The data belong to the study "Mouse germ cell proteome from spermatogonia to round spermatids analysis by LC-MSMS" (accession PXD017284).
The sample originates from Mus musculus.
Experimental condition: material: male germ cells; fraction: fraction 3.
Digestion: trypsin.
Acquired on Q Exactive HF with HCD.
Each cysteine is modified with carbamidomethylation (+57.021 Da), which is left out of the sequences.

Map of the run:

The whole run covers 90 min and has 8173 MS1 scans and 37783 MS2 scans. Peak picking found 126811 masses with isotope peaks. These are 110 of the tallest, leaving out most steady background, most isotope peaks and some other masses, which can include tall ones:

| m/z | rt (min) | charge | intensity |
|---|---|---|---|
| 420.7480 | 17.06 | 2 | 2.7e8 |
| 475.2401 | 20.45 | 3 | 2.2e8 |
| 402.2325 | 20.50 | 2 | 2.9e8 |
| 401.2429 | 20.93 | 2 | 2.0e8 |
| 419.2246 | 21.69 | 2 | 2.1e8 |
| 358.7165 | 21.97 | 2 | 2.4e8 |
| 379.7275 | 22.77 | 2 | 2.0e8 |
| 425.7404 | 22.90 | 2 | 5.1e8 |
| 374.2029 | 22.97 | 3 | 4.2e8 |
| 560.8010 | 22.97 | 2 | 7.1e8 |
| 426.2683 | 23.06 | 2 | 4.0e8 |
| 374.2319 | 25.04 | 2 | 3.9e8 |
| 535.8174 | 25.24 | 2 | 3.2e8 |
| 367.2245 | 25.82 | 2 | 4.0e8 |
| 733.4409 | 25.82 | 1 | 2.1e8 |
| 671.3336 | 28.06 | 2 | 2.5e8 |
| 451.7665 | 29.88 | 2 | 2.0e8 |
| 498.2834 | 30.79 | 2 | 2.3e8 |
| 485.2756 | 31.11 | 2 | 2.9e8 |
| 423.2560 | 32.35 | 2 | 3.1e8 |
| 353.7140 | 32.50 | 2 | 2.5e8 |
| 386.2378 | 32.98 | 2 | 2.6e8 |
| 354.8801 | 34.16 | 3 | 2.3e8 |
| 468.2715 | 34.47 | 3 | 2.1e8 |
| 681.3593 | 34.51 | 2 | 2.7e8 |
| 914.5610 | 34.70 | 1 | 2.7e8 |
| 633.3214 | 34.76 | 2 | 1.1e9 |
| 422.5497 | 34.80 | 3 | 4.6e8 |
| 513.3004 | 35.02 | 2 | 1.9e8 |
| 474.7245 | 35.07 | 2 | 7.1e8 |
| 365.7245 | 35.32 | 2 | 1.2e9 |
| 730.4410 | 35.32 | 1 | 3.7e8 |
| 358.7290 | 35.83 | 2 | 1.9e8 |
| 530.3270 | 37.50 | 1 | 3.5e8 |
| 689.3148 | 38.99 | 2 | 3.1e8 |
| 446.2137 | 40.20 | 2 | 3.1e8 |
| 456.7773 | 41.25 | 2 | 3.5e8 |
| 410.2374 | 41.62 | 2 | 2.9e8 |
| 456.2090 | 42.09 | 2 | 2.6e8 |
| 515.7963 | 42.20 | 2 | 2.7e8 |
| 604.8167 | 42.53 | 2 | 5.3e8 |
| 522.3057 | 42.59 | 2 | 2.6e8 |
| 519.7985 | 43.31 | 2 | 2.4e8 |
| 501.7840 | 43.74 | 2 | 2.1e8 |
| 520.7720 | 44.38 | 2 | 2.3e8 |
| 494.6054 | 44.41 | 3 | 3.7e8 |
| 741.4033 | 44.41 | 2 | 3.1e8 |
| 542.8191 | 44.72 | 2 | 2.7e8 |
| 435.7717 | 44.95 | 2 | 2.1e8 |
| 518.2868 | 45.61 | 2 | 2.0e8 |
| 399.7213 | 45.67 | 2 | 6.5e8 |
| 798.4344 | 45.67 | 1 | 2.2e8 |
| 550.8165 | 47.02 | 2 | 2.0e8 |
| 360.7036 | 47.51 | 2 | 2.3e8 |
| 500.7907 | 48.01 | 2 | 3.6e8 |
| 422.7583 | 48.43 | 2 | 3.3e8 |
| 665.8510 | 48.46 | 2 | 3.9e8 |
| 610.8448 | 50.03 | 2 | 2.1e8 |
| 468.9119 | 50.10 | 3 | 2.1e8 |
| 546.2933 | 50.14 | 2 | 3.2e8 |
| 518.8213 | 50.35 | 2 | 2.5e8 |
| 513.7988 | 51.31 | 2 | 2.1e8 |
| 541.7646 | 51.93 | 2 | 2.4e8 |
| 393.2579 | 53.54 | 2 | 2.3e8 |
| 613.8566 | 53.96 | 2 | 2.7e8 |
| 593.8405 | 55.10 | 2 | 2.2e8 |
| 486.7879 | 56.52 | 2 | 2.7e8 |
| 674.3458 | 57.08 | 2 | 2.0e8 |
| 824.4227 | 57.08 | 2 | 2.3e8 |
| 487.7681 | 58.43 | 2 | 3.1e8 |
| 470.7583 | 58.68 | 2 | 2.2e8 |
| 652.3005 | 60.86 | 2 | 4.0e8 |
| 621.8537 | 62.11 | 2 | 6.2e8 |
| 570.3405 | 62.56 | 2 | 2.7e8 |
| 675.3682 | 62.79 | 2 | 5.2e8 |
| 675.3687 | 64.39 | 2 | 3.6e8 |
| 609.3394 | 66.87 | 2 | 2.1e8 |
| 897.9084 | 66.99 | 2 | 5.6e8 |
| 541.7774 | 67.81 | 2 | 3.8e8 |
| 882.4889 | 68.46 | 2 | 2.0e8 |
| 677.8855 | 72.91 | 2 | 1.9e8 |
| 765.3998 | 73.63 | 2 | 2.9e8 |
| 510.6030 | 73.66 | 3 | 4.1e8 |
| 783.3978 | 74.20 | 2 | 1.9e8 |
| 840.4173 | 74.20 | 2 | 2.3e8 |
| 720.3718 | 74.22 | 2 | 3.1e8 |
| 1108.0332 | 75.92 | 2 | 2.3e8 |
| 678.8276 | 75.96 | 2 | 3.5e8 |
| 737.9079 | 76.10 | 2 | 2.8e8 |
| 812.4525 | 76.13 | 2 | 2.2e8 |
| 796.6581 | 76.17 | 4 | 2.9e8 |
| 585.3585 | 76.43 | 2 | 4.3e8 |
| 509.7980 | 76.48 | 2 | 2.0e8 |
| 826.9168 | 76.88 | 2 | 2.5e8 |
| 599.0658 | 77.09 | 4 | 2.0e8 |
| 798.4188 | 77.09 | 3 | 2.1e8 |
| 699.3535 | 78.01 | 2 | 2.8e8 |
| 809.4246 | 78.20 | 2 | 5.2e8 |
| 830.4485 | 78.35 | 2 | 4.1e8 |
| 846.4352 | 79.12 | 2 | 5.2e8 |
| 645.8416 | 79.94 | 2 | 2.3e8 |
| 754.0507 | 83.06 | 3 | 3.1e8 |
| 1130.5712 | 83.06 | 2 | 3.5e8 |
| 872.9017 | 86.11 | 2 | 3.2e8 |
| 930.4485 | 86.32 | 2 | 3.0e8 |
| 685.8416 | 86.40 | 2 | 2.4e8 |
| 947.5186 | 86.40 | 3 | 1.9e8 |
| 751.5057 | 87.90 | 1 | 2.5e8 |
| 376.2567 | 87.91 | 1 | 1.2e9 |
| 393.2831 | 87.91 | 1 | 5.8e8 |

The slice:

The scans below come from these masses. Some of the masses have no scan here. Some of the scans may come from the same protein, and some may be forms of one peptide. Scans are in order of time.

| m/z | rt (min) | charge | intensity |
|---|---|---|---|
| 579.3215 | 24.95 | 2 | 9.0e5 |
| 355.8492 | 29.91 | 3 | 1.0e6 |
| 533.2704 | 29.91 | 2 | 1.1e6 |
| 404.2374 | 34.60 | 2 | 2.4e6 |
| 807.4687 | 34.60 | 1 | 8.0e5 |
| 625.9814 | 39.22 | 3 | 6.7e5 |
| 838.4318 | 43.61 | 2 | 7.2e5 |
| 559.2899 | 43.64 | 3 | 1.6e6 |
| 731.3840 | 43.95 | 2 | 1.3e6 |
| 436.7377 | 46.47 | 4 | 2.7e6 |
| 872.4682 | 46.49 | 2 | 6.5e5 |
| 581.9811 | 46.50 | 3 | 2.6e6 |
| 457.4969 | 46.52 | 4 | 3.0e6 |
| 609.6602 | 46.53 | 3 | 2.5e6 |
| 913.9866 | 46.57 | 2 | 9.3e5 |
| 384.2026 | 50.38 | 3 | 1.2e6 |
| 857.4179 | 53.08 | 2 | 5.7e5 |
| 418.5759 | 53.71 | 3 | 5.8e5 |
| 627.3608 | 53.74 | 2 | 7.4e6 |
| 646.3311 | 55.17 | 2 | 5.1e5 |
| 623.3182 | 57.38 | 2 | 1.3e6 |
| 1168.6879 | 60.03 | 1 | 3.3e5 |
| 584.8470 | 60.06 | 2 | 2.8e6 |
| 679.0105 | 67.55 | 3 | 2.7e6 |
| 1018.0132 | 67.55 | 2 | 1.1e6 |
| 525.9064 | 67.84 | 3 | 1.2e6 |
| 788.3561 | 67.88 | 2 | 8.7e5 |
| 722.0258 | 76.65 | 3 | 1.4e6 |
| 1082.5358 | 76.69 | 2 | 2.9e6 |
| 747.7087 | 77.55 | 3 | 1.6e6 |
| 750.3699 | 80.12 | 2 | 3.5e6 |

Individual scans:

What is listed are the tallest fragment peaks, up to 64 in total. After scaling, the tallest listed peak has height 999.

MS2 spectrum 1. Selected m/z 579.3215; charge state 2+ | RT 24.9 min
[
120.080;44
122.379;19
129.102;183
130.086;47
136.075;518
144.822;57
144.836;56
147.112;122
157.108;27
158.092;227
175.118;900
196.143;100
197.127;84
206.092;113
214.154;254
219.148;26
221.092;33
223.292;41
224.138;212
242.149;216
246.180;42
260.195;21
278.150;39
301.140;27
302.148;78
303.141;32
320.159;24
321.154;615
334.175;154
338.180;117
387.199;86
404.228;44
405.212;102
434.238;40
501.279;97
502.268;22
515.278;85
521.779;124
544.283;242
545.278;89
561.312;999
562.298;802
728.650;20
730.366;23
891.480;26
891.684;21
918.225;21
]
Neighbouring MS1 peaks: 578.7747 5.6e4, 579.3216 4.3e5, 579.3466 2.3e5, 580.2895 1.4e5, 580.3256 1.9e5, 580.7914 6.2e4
Hits: unknown

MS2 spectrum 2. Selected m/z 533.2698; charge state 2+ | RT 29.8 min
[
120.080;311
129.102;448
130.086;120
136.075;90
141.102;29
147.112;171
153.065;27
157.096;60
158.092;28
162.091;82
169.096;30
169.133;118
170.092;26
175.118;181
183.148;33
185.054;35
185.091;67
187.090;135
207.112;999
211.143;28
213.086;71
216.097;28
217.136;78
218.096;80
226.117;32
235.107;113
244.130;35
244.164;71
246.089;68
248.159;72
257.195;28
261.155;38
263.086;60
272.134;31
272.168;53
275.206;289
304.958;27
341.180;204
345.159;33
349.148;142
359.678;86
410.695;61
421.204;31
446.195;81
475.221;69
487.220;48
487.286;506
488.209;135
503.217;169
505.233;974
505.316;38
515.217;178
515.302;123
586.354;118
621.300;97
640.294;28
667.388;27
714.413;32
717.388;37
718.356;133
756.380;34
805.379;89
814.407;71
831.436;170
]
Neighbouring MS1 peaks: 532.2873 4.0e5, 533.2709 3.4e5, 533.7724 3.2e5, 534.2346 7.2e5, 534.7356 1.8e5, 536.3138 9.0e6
Hits:
#1 SFNMVPDKK (prob. 0.99)
Source protein: Centromere protein C (Cenpc, P49452)
Explained peaks: imm F at 120.080 | y1-H2O at 129.102 | y1-NH3 at 130.086 | y1 at 147.112 | a2 at 207.112 | b2 at 235.107 | y2-H2O at 257.195 | y2 at 275.206 | internal-PDK at 341.180 | internal-NMV at 345.159 | b3 at 349.148 | y4 at 487.286 | y5 at 586.354 | y6 at 717.388 | y7-NH3 at 814.407 | y7 at 831.436

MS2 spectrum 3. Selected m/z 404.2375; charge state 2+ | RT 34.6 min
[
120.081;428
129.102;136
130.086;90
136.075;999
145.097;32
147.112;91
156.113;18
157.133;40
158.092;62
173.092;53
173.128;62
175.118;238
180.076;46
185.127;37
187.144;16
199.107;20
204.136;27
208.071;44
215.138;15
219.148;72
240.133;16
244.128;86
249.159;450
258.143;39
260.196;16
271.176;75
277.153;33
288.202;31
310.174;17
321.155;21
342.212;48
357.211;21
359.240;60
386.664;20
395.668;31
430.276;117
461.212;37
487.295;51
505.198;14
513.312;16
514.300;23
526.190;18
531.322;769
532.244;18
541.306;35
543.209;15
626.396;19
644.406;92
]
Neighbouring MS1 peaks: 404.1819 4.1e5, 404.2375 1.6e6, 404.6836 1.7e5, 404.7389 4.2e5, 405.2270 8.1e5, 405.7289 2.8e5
Hits:
#1 YITAALR (prob. 0.99)
Source protein: Ubiquitin carboxyl-terminal hydrolase 14 (Usp14, Q9JMA1)
Explained peaks: imm Y at 136.075 | internal-TA-CO at 145.097 | internal-AL-CO at 157.133 | y1-NH3 at 158.092 | internal-TA at 173.092 | y1 at 175.118 | internal-AL at 185.127 | internal-IT-CO at 187.144 | internal-IT at 215.138 | internal-TAA at 244.128 | a2 at 249.159 | y2-NH3 at 271.176 | b2 at 277.153 | y2 at 288.202 | y3-NH3 at 342.212 | internal-ITAA at 357.211 | y3 at 359.240 | y4 at 430.276 | y5-H2O at 513.312 | y5-NH3 at 514.300 | y5 at 531.322 | y6-H2O at 626.396 | y6 at 644.406

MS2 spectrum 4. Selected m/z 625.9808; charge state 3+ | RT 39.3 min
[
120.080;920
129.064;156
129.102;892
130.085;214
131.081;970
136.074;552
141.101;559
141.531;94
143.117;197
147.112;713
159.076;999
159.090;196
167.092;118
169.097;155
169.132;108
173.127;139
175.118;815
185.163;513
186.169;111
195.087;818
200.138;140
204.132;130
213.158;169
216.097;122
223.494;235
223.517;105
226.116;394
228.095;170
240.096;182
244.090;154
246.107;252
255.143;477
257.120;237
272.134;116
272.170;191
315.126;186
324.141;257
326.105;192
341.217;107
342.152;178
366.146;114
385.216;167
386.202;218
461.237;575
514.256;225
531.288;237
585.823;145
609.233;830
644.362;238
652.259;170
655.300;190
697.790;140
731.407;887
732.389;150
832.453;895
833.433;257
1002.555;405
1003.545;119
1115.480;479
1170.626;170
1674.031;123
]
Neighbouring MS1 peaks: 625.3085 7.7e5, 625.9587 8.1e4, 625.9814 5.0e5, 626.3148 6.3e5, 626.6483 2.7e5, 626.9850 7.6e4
Hits:
#1 SASSSAAGSPAGLTSLQQQK (prob. 0.90)
Source protein: Vacuolar protein sorting-associated protein 37A (Vps37a, Q8CHS8)
Explained peaks: y1-H2O at 129.102 | y1-NH3 at 130.085 | a2 at 131.081 | y1 at 147.112 | b2 at 159.076 | internal-AGS at 216.097 | internal-PAG at 226.116 | b3-H2O at 228.095 | b3 at 246.107 | b4-H2O at 315.126 | y3-H2O at 385.216 | y3-NH3 at 386.202 | y4-NH3 at 514.256 | y4 at 531.288 | y11 2+ at 585.823 | y5 at 644.362 | y6 at 731.407 | y7 at 832.453 | y9 at 1002.555 | y11 at 1170.626

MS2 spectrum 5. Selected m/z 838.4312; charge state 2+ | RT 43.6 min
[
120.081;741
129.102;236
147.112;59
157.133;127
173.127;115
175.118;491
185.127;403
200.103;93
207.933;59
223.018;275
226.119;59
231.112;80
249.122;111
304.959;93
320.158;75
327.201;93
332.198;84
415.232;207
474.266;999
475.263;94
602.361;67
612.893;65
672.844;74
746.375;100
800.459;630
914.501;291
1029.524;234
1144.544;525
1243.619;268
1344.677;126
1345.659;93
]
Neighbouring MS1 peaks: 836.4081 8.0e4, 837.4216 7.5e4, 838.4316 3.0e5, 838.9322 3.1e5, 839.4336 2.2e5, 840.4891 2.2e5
Hits:
#1 LAFTVDDNPTKPTTR (prob. 0.99)
Source protein: WW domain-containing oxidoreductase (Wwox, Q91WL8)
Explained peaks: imm F at 120.081 | a2 at 157.133 | y1 at 175.118 | b2 at 185.127 | internal-FT-H2O at 231.112 | internal-FT at 249.122 | internal-AFT at 320.158 | internal-PTK at 327.201 | b3 at 332.198 | b4-H2O at 415.232 | y4 at 474.266 | y5 at 602.361 | y12 2+ at 672.844 | y13 2+ at 746.375 | y7 at 800.459 | y8 at 914.501 | y9 at 1029.524 | y10 at 1144.544 | y11 at 1243.619 | y12 at 1344.677

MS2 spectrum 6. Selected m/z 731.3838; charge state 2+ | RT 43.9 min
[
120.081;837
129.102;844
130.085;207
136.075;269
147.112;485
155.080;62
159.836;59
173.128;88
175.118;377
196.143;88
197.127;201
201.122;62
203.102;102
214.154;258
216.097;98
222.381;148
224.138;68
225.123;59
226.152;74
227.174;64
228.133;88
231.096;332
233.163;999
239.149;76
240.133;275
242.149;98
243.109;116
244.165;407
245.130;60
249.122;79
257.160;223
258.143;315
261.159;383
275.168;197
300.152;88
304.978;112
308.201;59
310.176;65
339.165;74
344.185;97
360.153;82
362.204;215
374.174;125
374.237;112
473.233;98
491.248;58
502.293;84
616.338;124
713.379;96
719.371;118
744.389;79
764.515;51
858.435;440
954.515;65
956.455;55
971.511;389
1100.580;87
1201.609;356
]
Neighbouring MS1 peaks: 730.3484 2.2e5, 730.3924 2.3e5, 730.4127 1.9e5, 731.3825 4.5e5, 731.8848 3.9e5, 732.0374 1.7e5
Hits:
#1 LFTELNQNQVQK (prob. 0.99)
Source protein: Hexokinase-2 (Hk2, O08528)
Explained peaks: imm F at 120.081 | y1-H2O at 129.102 | y1-NH3 at 130.085 | y1 at 147.112 | internal-TE-CO at 203.102 | internal-LN at 228.133 | internal-TE at 231.096 | a2 at 233.163 | internal-NQ at 243.109 | internal-FT at 249.122 | y2-H2O at 257.160 | y2-NH3 at 258.143 | b2 at 261.159 | y2 at 275.168 | b3 at 362.204 | y3 at 374.237 | b4-H2O at 473.233 | b4 at 491.248 | y4 at 502.293 | y5 at 616.338 | y6 at 744.389 | y7 at 858.435 | y8 at 971.511 | y10 at 1201.609

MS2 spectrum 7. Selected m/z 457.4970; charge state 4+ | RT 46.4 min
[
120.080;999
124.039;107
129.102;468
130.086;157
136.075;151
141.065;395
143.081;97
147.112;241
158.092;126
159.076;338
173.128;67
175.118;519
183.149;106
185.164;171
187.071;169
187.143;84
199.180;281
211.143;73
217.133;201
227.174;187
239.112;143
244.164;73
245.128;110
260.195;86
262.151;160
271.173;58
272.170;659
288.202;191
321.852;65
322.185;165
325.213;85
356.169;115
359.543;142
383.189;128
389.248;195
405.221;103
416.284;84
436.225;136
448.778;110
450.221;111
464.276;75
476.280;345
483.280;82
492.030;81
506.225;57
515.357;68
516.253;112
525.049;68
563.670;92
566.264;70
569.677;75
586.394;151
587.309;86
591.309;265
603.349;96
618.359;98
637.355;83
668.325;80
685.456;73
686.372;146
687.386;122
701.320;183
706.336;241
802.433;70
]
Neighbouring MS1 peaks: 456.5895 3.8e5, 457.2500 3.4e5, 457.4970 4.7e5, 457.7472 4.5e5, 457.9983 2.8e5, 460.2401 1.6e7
Hits:
#1 KAADHLKPFLDDSTLR (prob. 0.90)
Source protein: U4/U6 small nuclear ribonucleoprotein Prp3 (Prpf3, Q922U1)
Explained peaks: imm F at 120.080 | y1-NH3 at 158.092 | y1 at 175.118 | b3 at 271.173 | y2 at 288.202 | y3 at 389.248 | y4 at 476.280 | y10-H2O 2+ at 587.309 | y5 at 591.309 | y6 at 706.336

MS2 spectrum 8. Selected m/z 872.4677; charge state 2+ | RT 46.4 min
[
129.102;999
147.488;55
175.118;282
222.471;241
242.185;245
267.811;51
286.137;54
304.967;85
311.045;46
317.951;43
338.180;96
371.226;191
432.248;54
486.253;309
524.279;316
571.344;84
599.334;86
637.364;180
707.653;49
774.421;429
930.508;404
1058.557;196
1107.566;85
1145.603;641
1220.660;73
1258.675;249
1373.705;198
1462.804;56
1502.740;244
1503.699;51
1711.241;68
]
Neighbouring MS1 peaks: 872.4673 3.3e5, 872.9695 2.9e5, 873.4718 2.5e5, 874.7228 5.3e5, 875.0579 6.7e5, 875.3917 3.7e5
Hits:
#1 LKEDISQGVHISVYR (prob. 0.99)
Source protein: U4/U6 small nuclear ribonucleoprotein Prp3 (Prpf3, Q922U1)
Explained peaks: y1 at 175.118 | b2 at 242.185 | y2 at 338.180 | b3 at 371.226 | b4 at 486.253 | y4 at 524.279 | a5 at 571.344 | b5 at 599.334 | y5 at 637.364 | y6 at 774.421 | y8 at 930.508 | y9 at 1058.557 | b10 at 1107.566 | y10 at 1145.603 | b11 at 1220.660 | y11 at 1258.675 | y12 at 1373.705 | y13 at 1502.740

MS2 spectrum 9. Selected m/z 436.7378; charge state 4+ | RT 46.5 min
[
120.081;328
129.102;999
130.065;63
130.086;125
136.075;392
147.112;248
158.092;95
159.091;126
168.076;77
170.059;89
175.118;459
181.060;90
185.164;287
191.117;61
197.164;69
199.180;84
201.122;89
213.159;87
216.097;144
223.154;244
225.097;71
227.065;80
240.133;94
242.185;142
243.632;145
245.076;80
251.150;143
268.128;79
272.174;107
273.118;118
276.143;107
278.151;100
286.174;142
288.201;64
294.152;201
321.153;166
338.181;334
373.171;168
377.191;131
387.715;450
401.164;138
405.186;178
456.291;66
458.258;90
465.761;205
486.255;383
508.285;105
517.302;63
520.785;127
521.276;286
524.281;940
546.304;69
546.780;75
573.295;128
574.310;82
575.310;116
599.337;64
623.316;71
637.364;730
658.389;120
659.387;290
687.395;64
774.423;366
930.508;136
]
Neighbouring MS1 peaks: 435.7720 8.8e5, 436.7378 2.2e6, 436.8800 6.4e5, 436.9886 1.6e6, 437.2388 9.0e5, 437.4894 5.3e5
Same neutral mass as scan 8, in a different charge state and at about the same time. Recurring here: that scan's b4, b5, y1, y2, y4, y5, y6 and y8.
Hits:
#1 LKEDISQGVHISVYR (prob. 0.99)
Source protein: U4/U6 small nuclear ribonucleoprotein Prp3 (Prpf3, Q922U1)
Explained peaks: imm Y at 136.075 | y1-NH3 at 158.092 | y1 at 175.118 | internal-IS at 201.122 | internal-SQ at 216.097 | internal-HI-CO at 223.154 | internal-ED-H2O at 227.065 | b2 at 242.185 | b4 2+ at 243.632 | internal-ED at 245.076 | internal-HI at 251.150 | internal-SQG at 273.118 | internal-GVH at 294.152 | y2-NH3 at 321.153 | y2 at 338.181 | internal-KED at 373.171 | y6 2+ at 387.715 | a4 at 458.258 | y8 2+ at 465.761 | b4 at 486.255 | y9-H2O 2+ at 520.785 | y9-NH3 2+ at 521.276 | y4 at 524.281 | b5 at 599.337 | y5 at 637.364 | y6 at 774.423 | y8 at 930.508

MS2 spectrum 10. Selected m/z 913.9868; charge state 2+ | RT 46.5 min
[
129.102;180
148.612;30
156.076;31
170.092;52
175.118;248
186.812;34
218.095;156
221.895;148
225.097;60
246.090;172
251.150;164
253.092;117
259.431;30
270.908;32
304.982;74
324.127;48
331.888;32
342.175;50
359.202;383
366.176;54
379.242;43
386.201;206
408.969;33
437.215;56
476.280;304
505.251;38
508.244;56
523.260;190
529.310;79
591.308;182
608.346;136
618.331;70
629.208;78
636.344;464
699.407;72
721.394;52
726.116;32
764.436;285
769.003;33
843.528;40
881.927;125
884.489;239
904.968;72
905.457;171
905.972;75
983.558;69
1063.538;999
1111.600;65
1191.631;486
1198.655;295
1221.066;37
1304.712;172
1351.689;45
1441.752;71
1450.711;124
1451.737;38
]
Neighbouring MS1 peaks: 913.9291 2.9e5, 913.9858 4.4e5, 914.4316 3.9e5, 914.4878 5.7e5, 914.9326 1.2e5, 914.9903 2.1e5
The same neutral mass as scan 7, at another charge and at about the same time. Shared peaks include scan 7's y1, y4 and y5.
Hits:
#1 KAADHLKPFLDDSTLR (prob. 0.90)
Source protein: U4/U6 small nuclear ribonucleoprotein Prp3 (Prpf3, Q922U1)
Explained peaks: y1 at 175.118 | internal-DH-CO at 225.097 | internal-HL at 251.150 | internal-DH at 253.092 | internal-ADH at 324.127 | internal-DHL at 366.176 | internal-HLK at 379.242 | b4 at 386.201 | internal-ADHL at 437.215 | y4 at 476.280 | b5-H2O at 505.251 | b5 at 523.260 | y5 at 591.308 | a6 at 608.346 | b6-H2O at 618.331 | b6 at 636.344 | y12 2+ at 721.394 | b7 at 764.436 | y9 at 1063.538 | y10 at 1191.631 | y11 at 1304.712 | b12 at 1351.689

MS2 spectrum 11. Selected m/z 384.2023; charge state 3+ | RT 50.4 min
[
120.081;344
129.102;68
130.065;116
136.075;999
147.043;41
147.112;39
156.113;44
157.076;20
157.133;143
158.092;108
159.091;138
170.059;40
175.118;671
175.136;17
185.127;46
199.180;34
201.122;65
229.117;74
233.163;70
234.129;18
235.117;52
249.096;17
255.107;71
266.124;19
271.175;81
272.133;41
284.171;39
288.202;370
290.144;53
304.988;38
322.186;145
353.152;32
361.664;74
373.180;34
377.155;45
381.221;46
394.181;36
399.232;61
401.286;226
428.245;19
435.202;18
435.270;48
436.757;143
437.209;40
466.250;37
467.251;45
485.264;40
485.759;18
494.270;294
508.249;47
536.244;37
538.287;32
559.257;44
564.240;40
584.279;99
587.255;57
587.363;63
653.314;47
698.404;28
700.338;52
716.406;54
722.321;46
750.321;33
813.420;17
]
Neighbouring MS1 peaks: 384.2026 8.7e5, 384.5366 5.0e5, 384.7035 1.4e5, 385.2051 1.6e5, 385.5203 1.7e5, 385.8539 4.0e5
Hits:
#1 YDREWLLR (prob. 0.99)
Source protein: mRNA export factor GLE1 (Gle1, Q8R322)
Explained peaks: imm Y at 136.075 | y1-NH3 at 158.092 | imm W at 159.091 | y1 at 175.118 | y2-NH3 at 271.175 | internal-DR at 272.133 | y2 at 288.202 | y3 at 401.286 | y6-NH3 2+ at 428.245 | b3 at 435.202 | y6 2+ at 436.757 | y7-H2O 2+ at 485.264 | y7-NH3 2+ at 485.759 | y7 2+ at 494.270 | a4 at 536.244 | b4 at 564.240 | internal-DREW at 587.255 | y4 at 587.363 | y5 at 716.406 | a5 at 722.321 | b5 at 750.321

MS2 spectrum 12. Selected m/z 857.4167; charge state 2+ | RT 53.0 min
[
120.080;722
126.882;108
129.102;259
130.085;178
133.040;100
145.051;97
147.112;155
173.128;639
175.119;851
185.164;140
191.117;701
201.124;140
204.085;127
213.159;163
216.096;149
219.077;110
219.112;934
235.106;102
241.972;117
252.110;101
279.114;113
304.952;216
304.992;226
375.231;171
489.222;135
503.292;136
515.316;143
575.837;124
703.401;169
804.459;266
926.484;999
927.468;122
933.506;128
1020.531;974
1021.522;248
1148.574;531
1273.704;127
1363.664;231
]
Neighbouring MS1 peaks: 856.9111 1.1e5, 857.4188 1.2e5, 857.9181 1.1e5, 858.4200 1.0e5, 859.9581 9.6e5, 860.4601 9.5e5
Hits:
#1 AFMSQQSETSLQSIR selected as M+1 (prob. 0.99)
Source protein: Lysosomal-trafficking regulator (Lyst, P97412)
Explained peaks: imm F at 120.080 | internal-SL-CO at 173.128 | y1 at 175.119 | a2 at 191.117 | internal-SL at 201.124 | internal-SQ at 216.096 | internal-MS at 219.077 | b2 at 219.112 | internal-FM at 279.114 | y3 at 375.231 | y4 at 503.292 | y6 at 703.401 | y7 at 804.459 | y8 at 933.506 | y9 at 1020.531 | y10 at 1148.574 | y12 at 1363.664

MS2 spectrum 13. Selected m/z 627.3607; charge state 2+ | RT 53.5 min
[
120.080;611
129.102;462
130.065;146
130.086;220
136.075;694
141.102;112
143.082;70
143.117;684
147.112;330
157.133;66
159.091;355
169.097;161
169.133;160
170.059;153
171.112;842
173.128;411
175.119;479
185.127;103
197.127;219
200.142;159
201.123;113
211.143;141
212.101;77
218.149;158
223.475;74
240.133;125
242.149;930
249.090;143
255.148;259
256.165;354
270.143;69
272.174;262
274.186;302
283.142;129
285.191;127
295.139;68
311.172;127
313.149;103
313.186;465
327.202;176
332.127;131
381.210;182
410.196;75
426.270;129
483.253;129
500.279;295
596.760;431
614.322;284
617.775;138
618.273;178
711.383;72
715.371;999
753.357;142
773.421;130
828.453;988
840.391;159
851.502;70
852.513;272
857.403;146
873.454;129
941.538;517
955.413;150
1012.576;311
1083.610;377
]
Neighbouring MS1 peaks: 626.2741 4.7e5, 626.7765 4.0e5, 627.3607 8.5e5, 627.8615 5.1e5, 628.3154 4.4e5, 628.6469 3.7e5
Hits:
#1 AVAALLTNPEVR (prob. 0.99)
Source protein: Cullin-associated NEDD8-dissociated protein 2 (Cand2, Q6ZQ73)
Explained peaks: internal-AA at 143.082 | a2 at 143.117 | internal-AL-CO at 157.133 | b2 at 171.112 | y1 at 175.119 | internal-AL at 185.127 | internal-NP at 212.101 | b3 at 242.149 | internal-AAL at 256.165 | y2 at 274.186 | a4 at 285.191 | internal-TNP-H2O at 295.139 | internal-TNP at 313.149 | b4 at 313.186 | b5 at 426.270 | y4-NH3 at 483.253 | y4 at 500.279 | y5 at 614.322 | y6 at 715.371 | y7 at 828.453 | b9 at 851.502 | y8 at 941.538 | y9 at 1012.576 | y10 at 1083.610

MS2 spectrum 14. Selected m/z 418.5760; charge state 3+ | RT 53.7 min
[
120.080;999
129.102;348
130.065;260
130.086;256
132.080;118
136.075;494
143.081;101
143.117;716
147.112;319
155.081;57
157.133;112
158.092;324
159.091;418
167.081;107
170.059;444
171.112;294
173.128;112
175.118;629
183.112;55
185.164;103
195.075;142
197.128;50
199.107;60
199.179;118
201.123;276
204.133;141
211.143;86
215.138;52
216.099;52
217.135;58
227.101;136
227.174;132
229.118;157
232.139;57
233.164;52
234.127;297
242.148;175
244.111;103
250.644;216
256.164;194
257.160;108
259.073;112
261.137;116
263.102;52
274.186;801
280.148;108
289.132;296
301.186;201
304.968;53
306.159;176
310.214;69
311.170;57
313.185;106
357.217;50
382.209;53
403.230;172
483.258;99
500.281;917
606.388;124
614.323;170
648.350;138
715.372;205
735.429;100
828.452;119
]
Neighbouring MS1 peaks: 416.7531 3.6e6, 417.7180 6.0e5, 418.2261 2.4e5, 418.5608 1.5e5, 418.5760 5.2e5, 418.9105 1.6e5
Same neutral mass as scan 13, at another charge and at about the same time. Shared peaks include that scan's b3, b4, y1, y2, y4, y5, y6 and y7.
Hits:
#1 AVAALLTNPEVR (prob. 0.99)
Source protein: Cullin-associated NEDD8-dissociated protein 2 (Cand2, Q6ZQ73)
Explained peaks: a2 at 143.117 | y1-NH3 at 158.092 | b2 at 171.112 | y1 at 175.118 | b3 at 242.148 | y4 2+ at 250.644 | internal-AAL at 256.164 | y2-NH3 at 257.160 | y2 at 274.186 | b4 at 313.185 | y3 at 403.230 | y4-NH3 at 483.258 | y4 at 500.281 | y5 at 614.323 | y6 at 715.372 | y7 at 828.452

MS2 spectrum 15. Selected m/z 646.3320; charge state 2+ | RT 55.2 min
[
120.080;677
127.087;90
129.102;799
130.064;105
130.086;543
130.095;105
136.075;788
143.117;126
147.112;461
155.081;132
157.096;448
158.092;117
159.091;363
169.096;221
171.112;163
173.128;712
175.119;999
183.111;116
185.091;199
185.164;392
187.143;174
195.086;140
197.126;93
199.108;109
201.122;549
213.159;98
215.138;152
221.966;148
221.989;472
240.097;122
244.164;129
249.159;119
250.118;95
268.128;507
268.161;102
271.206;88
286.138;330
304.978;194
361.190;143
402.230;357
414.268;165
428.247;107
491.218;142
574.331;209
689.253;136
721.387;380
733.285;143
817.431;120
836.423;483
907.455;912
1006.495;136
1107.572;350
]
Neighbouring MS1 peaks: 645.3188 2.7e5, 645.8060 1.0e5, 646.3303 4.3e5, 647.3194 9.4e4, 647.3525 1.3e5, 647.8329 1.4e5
Hits:
#1 SPTVADFSAQIR (prob. 0.99)
Source protein: Cullin-associated NEDD8-dissociated protein 2 (Cand2, Q6ZQ73)
Explained peaks: imm F at 120.080 | a2 at 157.096 | y1-NH3 at 158.092 | y1 at 175.119 | b2 at 185.091 | b3-H2O at 268.128 | b3 at 286.138 | y5 at 574.331 | y6 at 721.387 | y7 at 836.423 | y8 at 907.455 | y10 at 1107.572

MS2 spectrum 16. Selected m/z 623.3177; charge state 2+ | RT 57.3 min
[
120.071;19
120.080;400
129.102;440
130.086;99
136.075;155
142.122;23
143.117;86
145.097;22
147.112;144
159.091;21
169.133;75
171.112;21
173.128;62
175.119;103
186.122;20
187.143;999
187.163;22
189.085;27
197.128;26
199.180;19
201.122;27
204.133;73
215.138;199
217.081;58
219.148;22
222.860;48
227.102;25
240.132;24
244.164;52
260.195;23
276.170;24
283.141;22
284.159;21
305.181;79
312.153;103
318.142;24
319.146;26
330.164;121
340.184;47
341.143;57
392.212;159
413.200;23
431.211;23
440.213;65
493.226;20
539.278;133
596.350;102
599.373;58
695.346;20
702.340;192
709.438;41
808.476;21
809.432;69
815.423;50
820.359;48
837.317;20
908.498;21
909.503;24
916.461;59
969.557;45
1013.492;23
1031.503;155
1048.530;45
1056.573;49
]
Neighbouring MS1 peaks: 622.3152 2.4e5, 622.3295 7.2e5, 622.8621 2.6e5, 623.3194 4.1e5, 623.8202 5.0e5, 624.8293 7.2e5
Hits:
#1 TLDTIYFSTGK (prob. 0.99)
Source protein: Centromere protein C (Cenpc, P49452)
Explained peaks: imm F at 120.080 | y1-H2O at 129.102 | y1-NH3 at 130.086 | imm Y at 136.075 | y1 at 147.112 | y2-H2O at 186.122 | a2 at 187.143 | internal-ST at 189.085 | b2-H2O at 197.128 | y2 at 204.133 | b2 at 215.138 | internal-DT at 217.081 | y3 at 305.181 | b3-H2O at 312.153 | b3 at 330.164 | y4 at 392.212 | b4-H2O at 413.200 | b4 at 431.211 | internal-DTIY at 493.226 | y5 at 539.278 | y6 at 702.340 | y7 at 815.423 | y9-H2O at 1013.492 | y9 at 1031.503

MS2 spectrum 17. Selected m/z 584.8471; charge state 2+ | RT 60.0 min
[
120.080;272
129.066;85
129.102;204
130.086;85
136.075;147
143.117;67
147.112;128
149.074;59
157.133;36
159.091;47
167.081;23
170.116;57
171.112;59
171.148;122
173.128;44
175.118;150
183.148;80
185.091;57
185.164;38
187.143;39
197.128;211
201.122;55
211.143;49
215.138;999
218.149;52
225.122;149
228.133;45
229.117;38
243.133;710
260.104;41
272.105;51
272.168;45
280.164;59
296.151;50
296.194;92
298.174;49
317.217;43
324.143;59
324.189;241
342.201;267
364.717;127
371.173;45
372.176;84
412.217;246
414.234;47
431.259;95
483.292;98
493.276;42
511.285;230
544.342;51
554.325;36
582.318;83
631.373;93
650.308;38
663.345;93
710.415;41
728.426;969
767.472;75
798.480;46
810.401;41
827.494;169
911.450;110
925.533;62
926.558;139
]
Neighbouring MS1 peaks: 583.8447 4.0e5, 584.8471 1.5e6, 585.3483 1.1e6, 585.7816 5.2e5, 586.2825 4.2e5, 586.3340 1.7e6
Hits:
#1 EIVVPSLNVAK (prob. 0.99)
Source protein: Exocyst complex component 3 (Exoc3, Q6KAR6)
Explained peaks: y1-H2O at 129.102 | y1-NH3 at 130.086 | internal-VA-CO at 143.117 | y1 at 147.112 | internal-PS-H2O at 167.081 | internal-VA at 171.112 | internal-PS at 185.091 | internal-VP at 197.128 | y2-NH3 at 201.122 | a2 at 215.138 | y2 at 218.149 | b2-H2O at 225.122 | internal-LN at 228.133 | b2 at 243.133 | internal-PSL-H2O at 280.164 | internal-VVP at 296.194 | internal-PSL at 298.174 | y3 at 317.217 | b3-H2O at 324.189 | b3 at 342.201 | y7 2+ at 364.717 | internal-PSLN at 412.217 | y4-NH3 at 414.234 | y4 at 431.259 | internal-PSLNV at 511.285 | y5 at 544.342 | internal-PSLNVA at 582.318 | y6 at 631.373 | y7-H2O at 710.415 | y7 at 728.426 | y8 at 827.494 | y9 at 926.558

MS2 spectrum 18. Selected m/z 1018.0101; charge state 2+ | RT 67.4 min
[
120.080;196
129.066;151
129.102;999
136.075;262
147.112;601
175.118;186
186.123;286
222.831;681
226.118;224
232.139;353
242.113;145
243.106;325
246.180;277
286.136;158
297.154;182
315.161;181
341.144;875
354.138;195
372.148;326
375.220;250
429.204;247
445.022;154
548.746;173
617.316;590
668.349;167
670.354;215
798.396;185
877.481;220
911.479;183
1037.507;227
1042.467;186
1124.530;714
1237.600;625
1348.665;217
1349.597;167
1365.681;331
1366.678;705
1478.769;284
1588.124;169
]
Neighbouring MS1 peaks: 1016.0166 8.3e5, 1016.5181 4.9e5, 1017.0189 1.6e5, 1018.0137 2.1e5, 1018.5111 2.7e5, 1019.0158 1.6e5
Hits:
#1 GKENQLQLSCFINQEVK (prob. 0.99)
Source protein: Ubiquitin carboxyl-terminal hydrolase 14 (Usp14, Q9JMA1)
Explained peaks: imm F at 120.080 | y1-H2O at 129.102 | y1 at 147.112 | b2 at 186.123 | internal-NQ at 243.106 | y2 at 246.180 | b3-H2O at 297.154 | b3 at 315.161 | internal-ENQ-H2O at 354.138 | internal-ENQ at 372.148 | y3 at 375.220 | b4 at 429.204 | y5 at 617.316 | b6 at 670.354 | b7 at 798.396 | y7 at 877.481 | b8 at 911.479 | y8 at 1037.507 | y9 at 1124.530 | y10 at 1237.600 | y11-NH3 at 1348.665 | y11 at 1365.681 | y12 at 1478.769

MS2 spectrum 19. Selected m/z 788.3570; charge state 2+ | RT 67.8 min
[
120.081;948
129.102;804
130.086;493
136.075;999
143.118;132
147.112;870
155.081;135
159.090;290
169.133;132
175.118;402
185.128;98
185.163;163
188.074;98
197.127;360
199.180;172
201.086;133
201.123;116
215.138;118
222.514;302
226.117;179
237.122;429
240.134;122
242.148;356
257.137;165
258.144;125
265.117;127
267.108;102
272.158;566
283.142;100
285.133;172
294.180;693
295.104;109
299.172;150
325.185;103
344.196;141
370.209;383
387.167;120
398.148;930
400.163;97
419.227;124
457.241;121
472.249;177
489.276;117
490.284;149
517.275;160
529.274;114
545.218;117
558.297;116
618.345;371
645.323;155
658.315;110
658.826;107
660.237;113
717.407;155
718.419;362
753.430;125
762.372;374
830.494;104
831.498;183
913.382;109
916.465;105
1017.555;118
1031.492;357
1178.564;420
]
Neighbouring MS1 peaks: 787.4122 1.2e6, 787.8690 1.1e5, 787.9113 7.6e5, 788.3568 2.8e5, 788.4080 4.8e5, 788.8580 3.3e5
Hits:
#1 MEHFDASLSTYFK (prob. 0.99)
Source protein: Very long chain fatty acid elongase 5 (Elovl5, Q8BHI7)
Explained peaks: imm F at 120.081 | y1-H2O at 129.102 | y1-NH3 at 130.086 | imm Y at 136.075 | y1 at 147.112 | internal-SL at 201.123 | internal-TY-CO at 237.122 | internal-HF-CO at 257.137 | internal-TY at 265.117 | internal-EH at 267.108 | internal-ASL at 272.158 | internal-HF at 285.133 | y2 at 294.180 | b3 at 398.148 | internal-HFD at 400.163 | y3 at 457.241 | b4 at 545.218 | y4 at 558.297 | y5 at 645.323 | y11 2+ at 658.315 | b5 at 660.237 | b8-H2O at 913.382 | y8 at 916.465 | y9 at 1031.492 | y10 at 1178.564

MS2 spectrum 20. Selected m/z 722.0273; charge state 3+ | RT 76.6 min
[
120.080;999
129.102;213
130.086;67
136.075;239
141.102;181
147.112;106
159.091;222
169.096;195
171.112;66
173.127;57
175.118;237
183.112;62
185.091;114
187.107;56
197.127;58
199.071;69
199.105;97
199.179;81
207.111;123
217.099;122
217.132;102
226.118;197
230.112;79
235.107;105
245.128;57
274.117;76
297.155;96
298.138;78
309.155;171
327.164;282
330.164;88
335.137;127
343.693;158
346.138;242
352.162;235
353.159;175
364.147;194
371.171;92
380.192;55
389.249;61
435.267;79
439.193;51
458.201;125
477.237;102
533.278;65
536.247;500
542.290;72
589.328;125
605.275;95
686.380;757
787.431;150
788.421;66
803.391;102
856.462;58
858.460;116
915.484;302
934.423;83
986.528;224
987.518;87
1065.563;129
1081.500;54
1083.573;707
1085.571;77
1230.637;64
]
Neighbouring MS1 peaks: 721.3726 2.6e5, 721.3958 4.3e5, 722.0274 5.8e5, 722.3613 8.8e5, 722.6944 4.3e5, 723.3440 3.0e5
Hits:
#1 FSELPTQMFPAGATPAEITR (prob. 0.99)
Source protein: Protein AAR2 homolog (Aar2, Q9D2V5)
Explained peaks: imm F at 120.080 | internal-PA-CO at 141.102 | internal-PA at 169.096 | internal-PT-CO at 171.112 | y1 at 175.118 | internal-PT at 199.105 | a2 at 207.111 | b2-H2O at 217.099 | internal-FP-CO at 217.132 | internal-PAG at 226.118 | internal-TQ at 230.112 | b2 at 235.107 | internal-FP at 245.128 | internal-PAGA at 297.155 | internal-PAE at 298.138 | internal-PTQ-H2O at 309.155 | internal-PTQ at 327.164 | internal-SEL at 330.164 | y6 2+ at 343.693 | b3-H2O at 346.138 | b3 at 364.147 | y3 at 389.249 | internal-PTQM at 458.201 | b4 at 477.237 | y11 2+ at 542.290 | y5 at 589.328 | internal-PTQMF at 605.275 | y6 at 686.380 | y7 at 787.431 | b7 at 803.391 | y8 at 858.460 | y9 at 915.484 | b8 at 934.423 | y10 at 986.528 | y11-H2O at 1065.563 | b9 at 1081.500 | y11 at 1083.573 | y12 at 1230.637

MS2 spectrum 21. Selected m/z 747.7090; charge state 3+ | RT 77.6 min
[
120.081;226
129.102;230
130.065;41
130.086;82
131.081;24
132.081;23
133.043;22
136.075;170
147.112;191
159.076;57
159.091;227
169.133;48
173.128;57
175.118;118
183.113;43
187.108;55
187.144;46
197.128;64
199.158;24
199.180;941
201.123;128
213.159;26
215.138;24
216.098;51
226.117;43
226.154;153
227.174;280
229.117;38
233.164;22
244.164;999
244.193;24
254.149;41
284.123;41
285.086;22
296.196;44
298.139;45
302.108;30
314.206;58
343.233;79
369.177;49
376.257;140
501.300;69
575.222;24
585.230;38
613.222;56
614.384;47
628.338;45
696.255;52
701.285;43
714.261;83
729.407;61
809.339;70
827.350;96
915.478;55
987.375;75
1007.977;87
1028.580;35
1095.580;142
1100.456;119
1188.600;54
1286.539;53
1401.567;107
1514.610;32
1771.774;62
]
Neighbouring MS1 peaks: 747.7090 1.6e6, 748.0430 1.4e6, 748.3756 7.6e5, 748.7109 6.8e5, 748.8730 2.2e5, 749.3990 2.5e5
Hits:
#1 LLSASDDHTICLWDISAVPK (prob. 0.99)
Source protein: Histone-binding protein RBBP4 (Rbbp4, Q60972)
Explained peaks: y1-H2O at 129.102 | y1-NH3 at 130.086 | internal-SA-CO at 131.081 | imm C(cam) at 133.043 | y1 at 147.112 | internal-SA at 159.076 | imm W at 159.091 | internal-VP-CO at 169.133 | internal-LS-CO at 173.128 | internal-LS-H2O at 183.113 | internal-TI-CO at 187.144 | internal-VP at 197.128 | a2 at 199.180 | internal-LS at 201.123 | internal-TI at 215.138 | y2-H2O at 226.154 | b2 at 227.174 | internal-DI at 229.117 | y2 at 244.164 | b3-H2O at 296.196 | b3 at 314.206 | y3 at 343.233 | y5 at 501.300 | internal-CLWD at 575.222 | y6 at 614.384 | y7 at 729.407 | y18 2+ at 1007.977 | y9 at 1028.580 | y10 at 1188.600

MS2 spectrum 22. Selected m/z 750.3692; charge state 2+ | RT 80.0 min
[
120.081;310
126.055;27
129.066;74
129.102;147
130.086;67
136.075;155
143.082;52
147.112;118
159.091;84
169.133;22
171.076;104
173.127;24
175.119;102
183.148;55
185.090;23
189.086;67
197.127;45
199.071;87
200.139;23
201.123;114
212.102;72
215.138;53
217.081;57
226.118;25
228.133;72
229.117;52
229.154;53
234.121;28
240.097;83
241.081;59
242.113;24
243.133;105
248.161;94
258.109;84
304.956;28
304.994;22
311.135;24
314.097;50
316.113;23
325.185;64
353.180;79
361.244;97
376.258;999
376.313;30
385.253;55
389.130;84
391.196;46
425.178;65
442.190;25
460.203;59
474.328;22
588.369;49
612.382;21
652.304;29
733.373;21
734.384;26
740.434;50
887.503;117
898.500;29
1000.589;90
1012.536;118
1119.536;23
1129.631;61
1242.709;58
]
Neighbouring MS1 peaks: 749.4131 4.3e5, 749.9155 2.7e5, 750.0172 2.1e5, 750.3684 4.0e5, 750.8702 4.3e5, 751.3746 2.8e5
Hits:
#1 N[+0.9840]TDGVNFYNILTK (prob. 0.98)
Source protein: Retinoid-inducible serine carboxypeptidase (Scpep1, Q920A5)
Explained peaks: imm F at 120.081 | y1-H2O at 129.102 | y1-NH3 at 130.086 | imm Y at 136.075 | y1 at 147.112 | a2 at 189.086 | b2-H2O at 199.071 | b2 at 217.081 | y2 at 248.161 | b3-H2O at 314.097 | y3 at 361.244 | b4 at 389.130 | internal-YNI at 391.196 | internal-NFY at 425.178 | y4 at 474.328 | y5 at 588.369 | y7 at 898.500 | y8 at 1012.536

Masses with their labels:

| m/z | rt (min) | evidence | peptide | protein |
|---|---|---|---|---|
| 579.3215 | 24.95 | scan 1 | unknown | - |
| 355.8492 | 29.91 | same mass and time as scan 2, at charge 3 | SFNMVPDKK | Cenpc |
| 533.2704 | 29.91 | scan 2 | SFNMVPDKK | Cenpc |
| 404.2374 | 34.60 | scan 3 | YITAALR | Usp14 |
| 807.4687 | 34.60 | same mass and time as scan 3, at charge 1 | YITAALR | Usp14 |
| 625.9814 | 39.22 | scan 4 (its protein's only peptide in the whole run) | SASSSAAGSPAGLTSLQQQK | Vps37a (rests on one peptide) |
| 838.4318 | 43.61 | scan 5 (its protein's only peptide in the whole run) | LAFTVDDNPTKPTTR | Wwox (rests on one peptide) |
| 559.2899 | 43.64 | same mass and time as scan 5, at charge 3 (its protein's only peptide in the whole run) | LAFTVDDNPTKPTTR | Wwox (rests on one peptide) |
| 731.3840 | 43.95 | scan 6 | LFTELNQNQVQK | Hk2 |
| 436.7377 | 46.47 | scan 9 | LKEDISQGVHISVYR | Prpf3 |
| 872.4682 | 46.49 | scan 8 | LKEDISQGVHISVYR | Prpf3 |
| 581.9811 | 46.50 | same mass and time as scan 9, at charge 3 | LKEDISQGVHISVYR | Prpf3 |
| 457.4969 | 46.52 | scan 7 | KAADHLKPFLDDSTLR | Prpf3 |
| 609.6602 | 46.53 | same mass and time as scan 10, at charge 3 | KAADHLKPFLDDSTLR | Prpf3 |
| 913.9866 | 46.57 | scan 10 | KAADHLKPFLDDSTLR | Prpf3 |
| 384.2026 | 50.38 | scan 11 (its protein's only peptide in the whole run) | YDREWLLR | Gle1 (rests on one peptide) |
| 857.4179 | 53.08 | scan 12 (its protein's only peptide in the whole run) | AFMSQQSETSLQSIR selected as M+1 | Lyst (rests on one peptide) |
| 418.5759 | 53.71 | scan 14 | AVAALLTNPEVR | Cand2 |
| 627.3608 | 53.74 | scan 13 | AVAALLTNPEVR | Cand2 |
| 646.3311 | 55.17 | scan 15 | SPTVADFSAQIR | Cand2 |
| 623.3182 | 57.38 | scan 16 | TLDTIYFSTGK | Cenpc |
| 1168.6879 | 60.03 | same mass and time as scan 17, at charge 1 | EIVVPSLNVAK | Exoc3 |
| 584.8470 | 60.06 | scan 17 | EIVVPSLNVAK | Exoc3 |
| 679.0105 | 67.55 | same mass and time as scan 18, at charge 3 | GKENQLQLSCFINQEVK | Usp14 |
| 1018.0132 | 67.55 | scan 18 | GKENQLQLSCFINQEVK | Usp14 |
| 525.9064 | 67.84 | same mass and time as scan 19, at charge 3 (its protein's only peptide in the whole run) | MEHFDASLSTYFK | Elovl5 (rests on one peptide) |
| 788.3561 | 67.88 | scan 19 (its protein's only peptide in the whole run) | MEHFDASLSTYFK | Elovl5 (rests on one peptide) |
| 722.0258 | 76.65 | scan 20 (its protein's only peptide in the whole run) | FSELPTQMFPAGATPAEITR | Aar2 (rests on one peptide) |
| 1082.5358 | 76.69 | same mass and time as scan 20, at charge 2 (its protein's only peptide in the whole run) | FSELPTQMFPAGATPAEITR | Aar2 (rests on one peptide) |
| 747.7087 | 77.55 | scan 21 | LLSASDDHTICLWDISAVPK | Rbbp4 |
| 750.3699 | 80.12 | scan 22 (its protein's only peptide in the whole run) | N[+0.9840]TDGVNFYNILTK | Scpep1 (rests on one peptide) |

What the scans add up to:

- Scans 2 and 16: 2 peptides of Centromere protein C (Cenpc, P49452). These scans cover residues 680-688 and 824-834 of its 906 residues.
- Scans 3 and 18: 2 peptides of Ubiquitin carboxyl-terminal hydrolase 14 (Usp14, Q9JMA1). These scans cover residues 151-157 and 268-284 of its 493 residues.
- Scans 7, 8, 9 and 10: 2 peptides of U4/U6 small nuclear ribonucleoprotein Prp3 (Prpf3, Q922U1). These scans cover residues 46-61 and 533-547 of its 683 residues.
- Scans 13, 14 and 15: 2 peptides of Cullin-associated NEDD8-dissociated protein 2 (Cand2, Q6ZQ73). These scans cover residues 1183-1194 and 1196-1207 of its 1235 residues.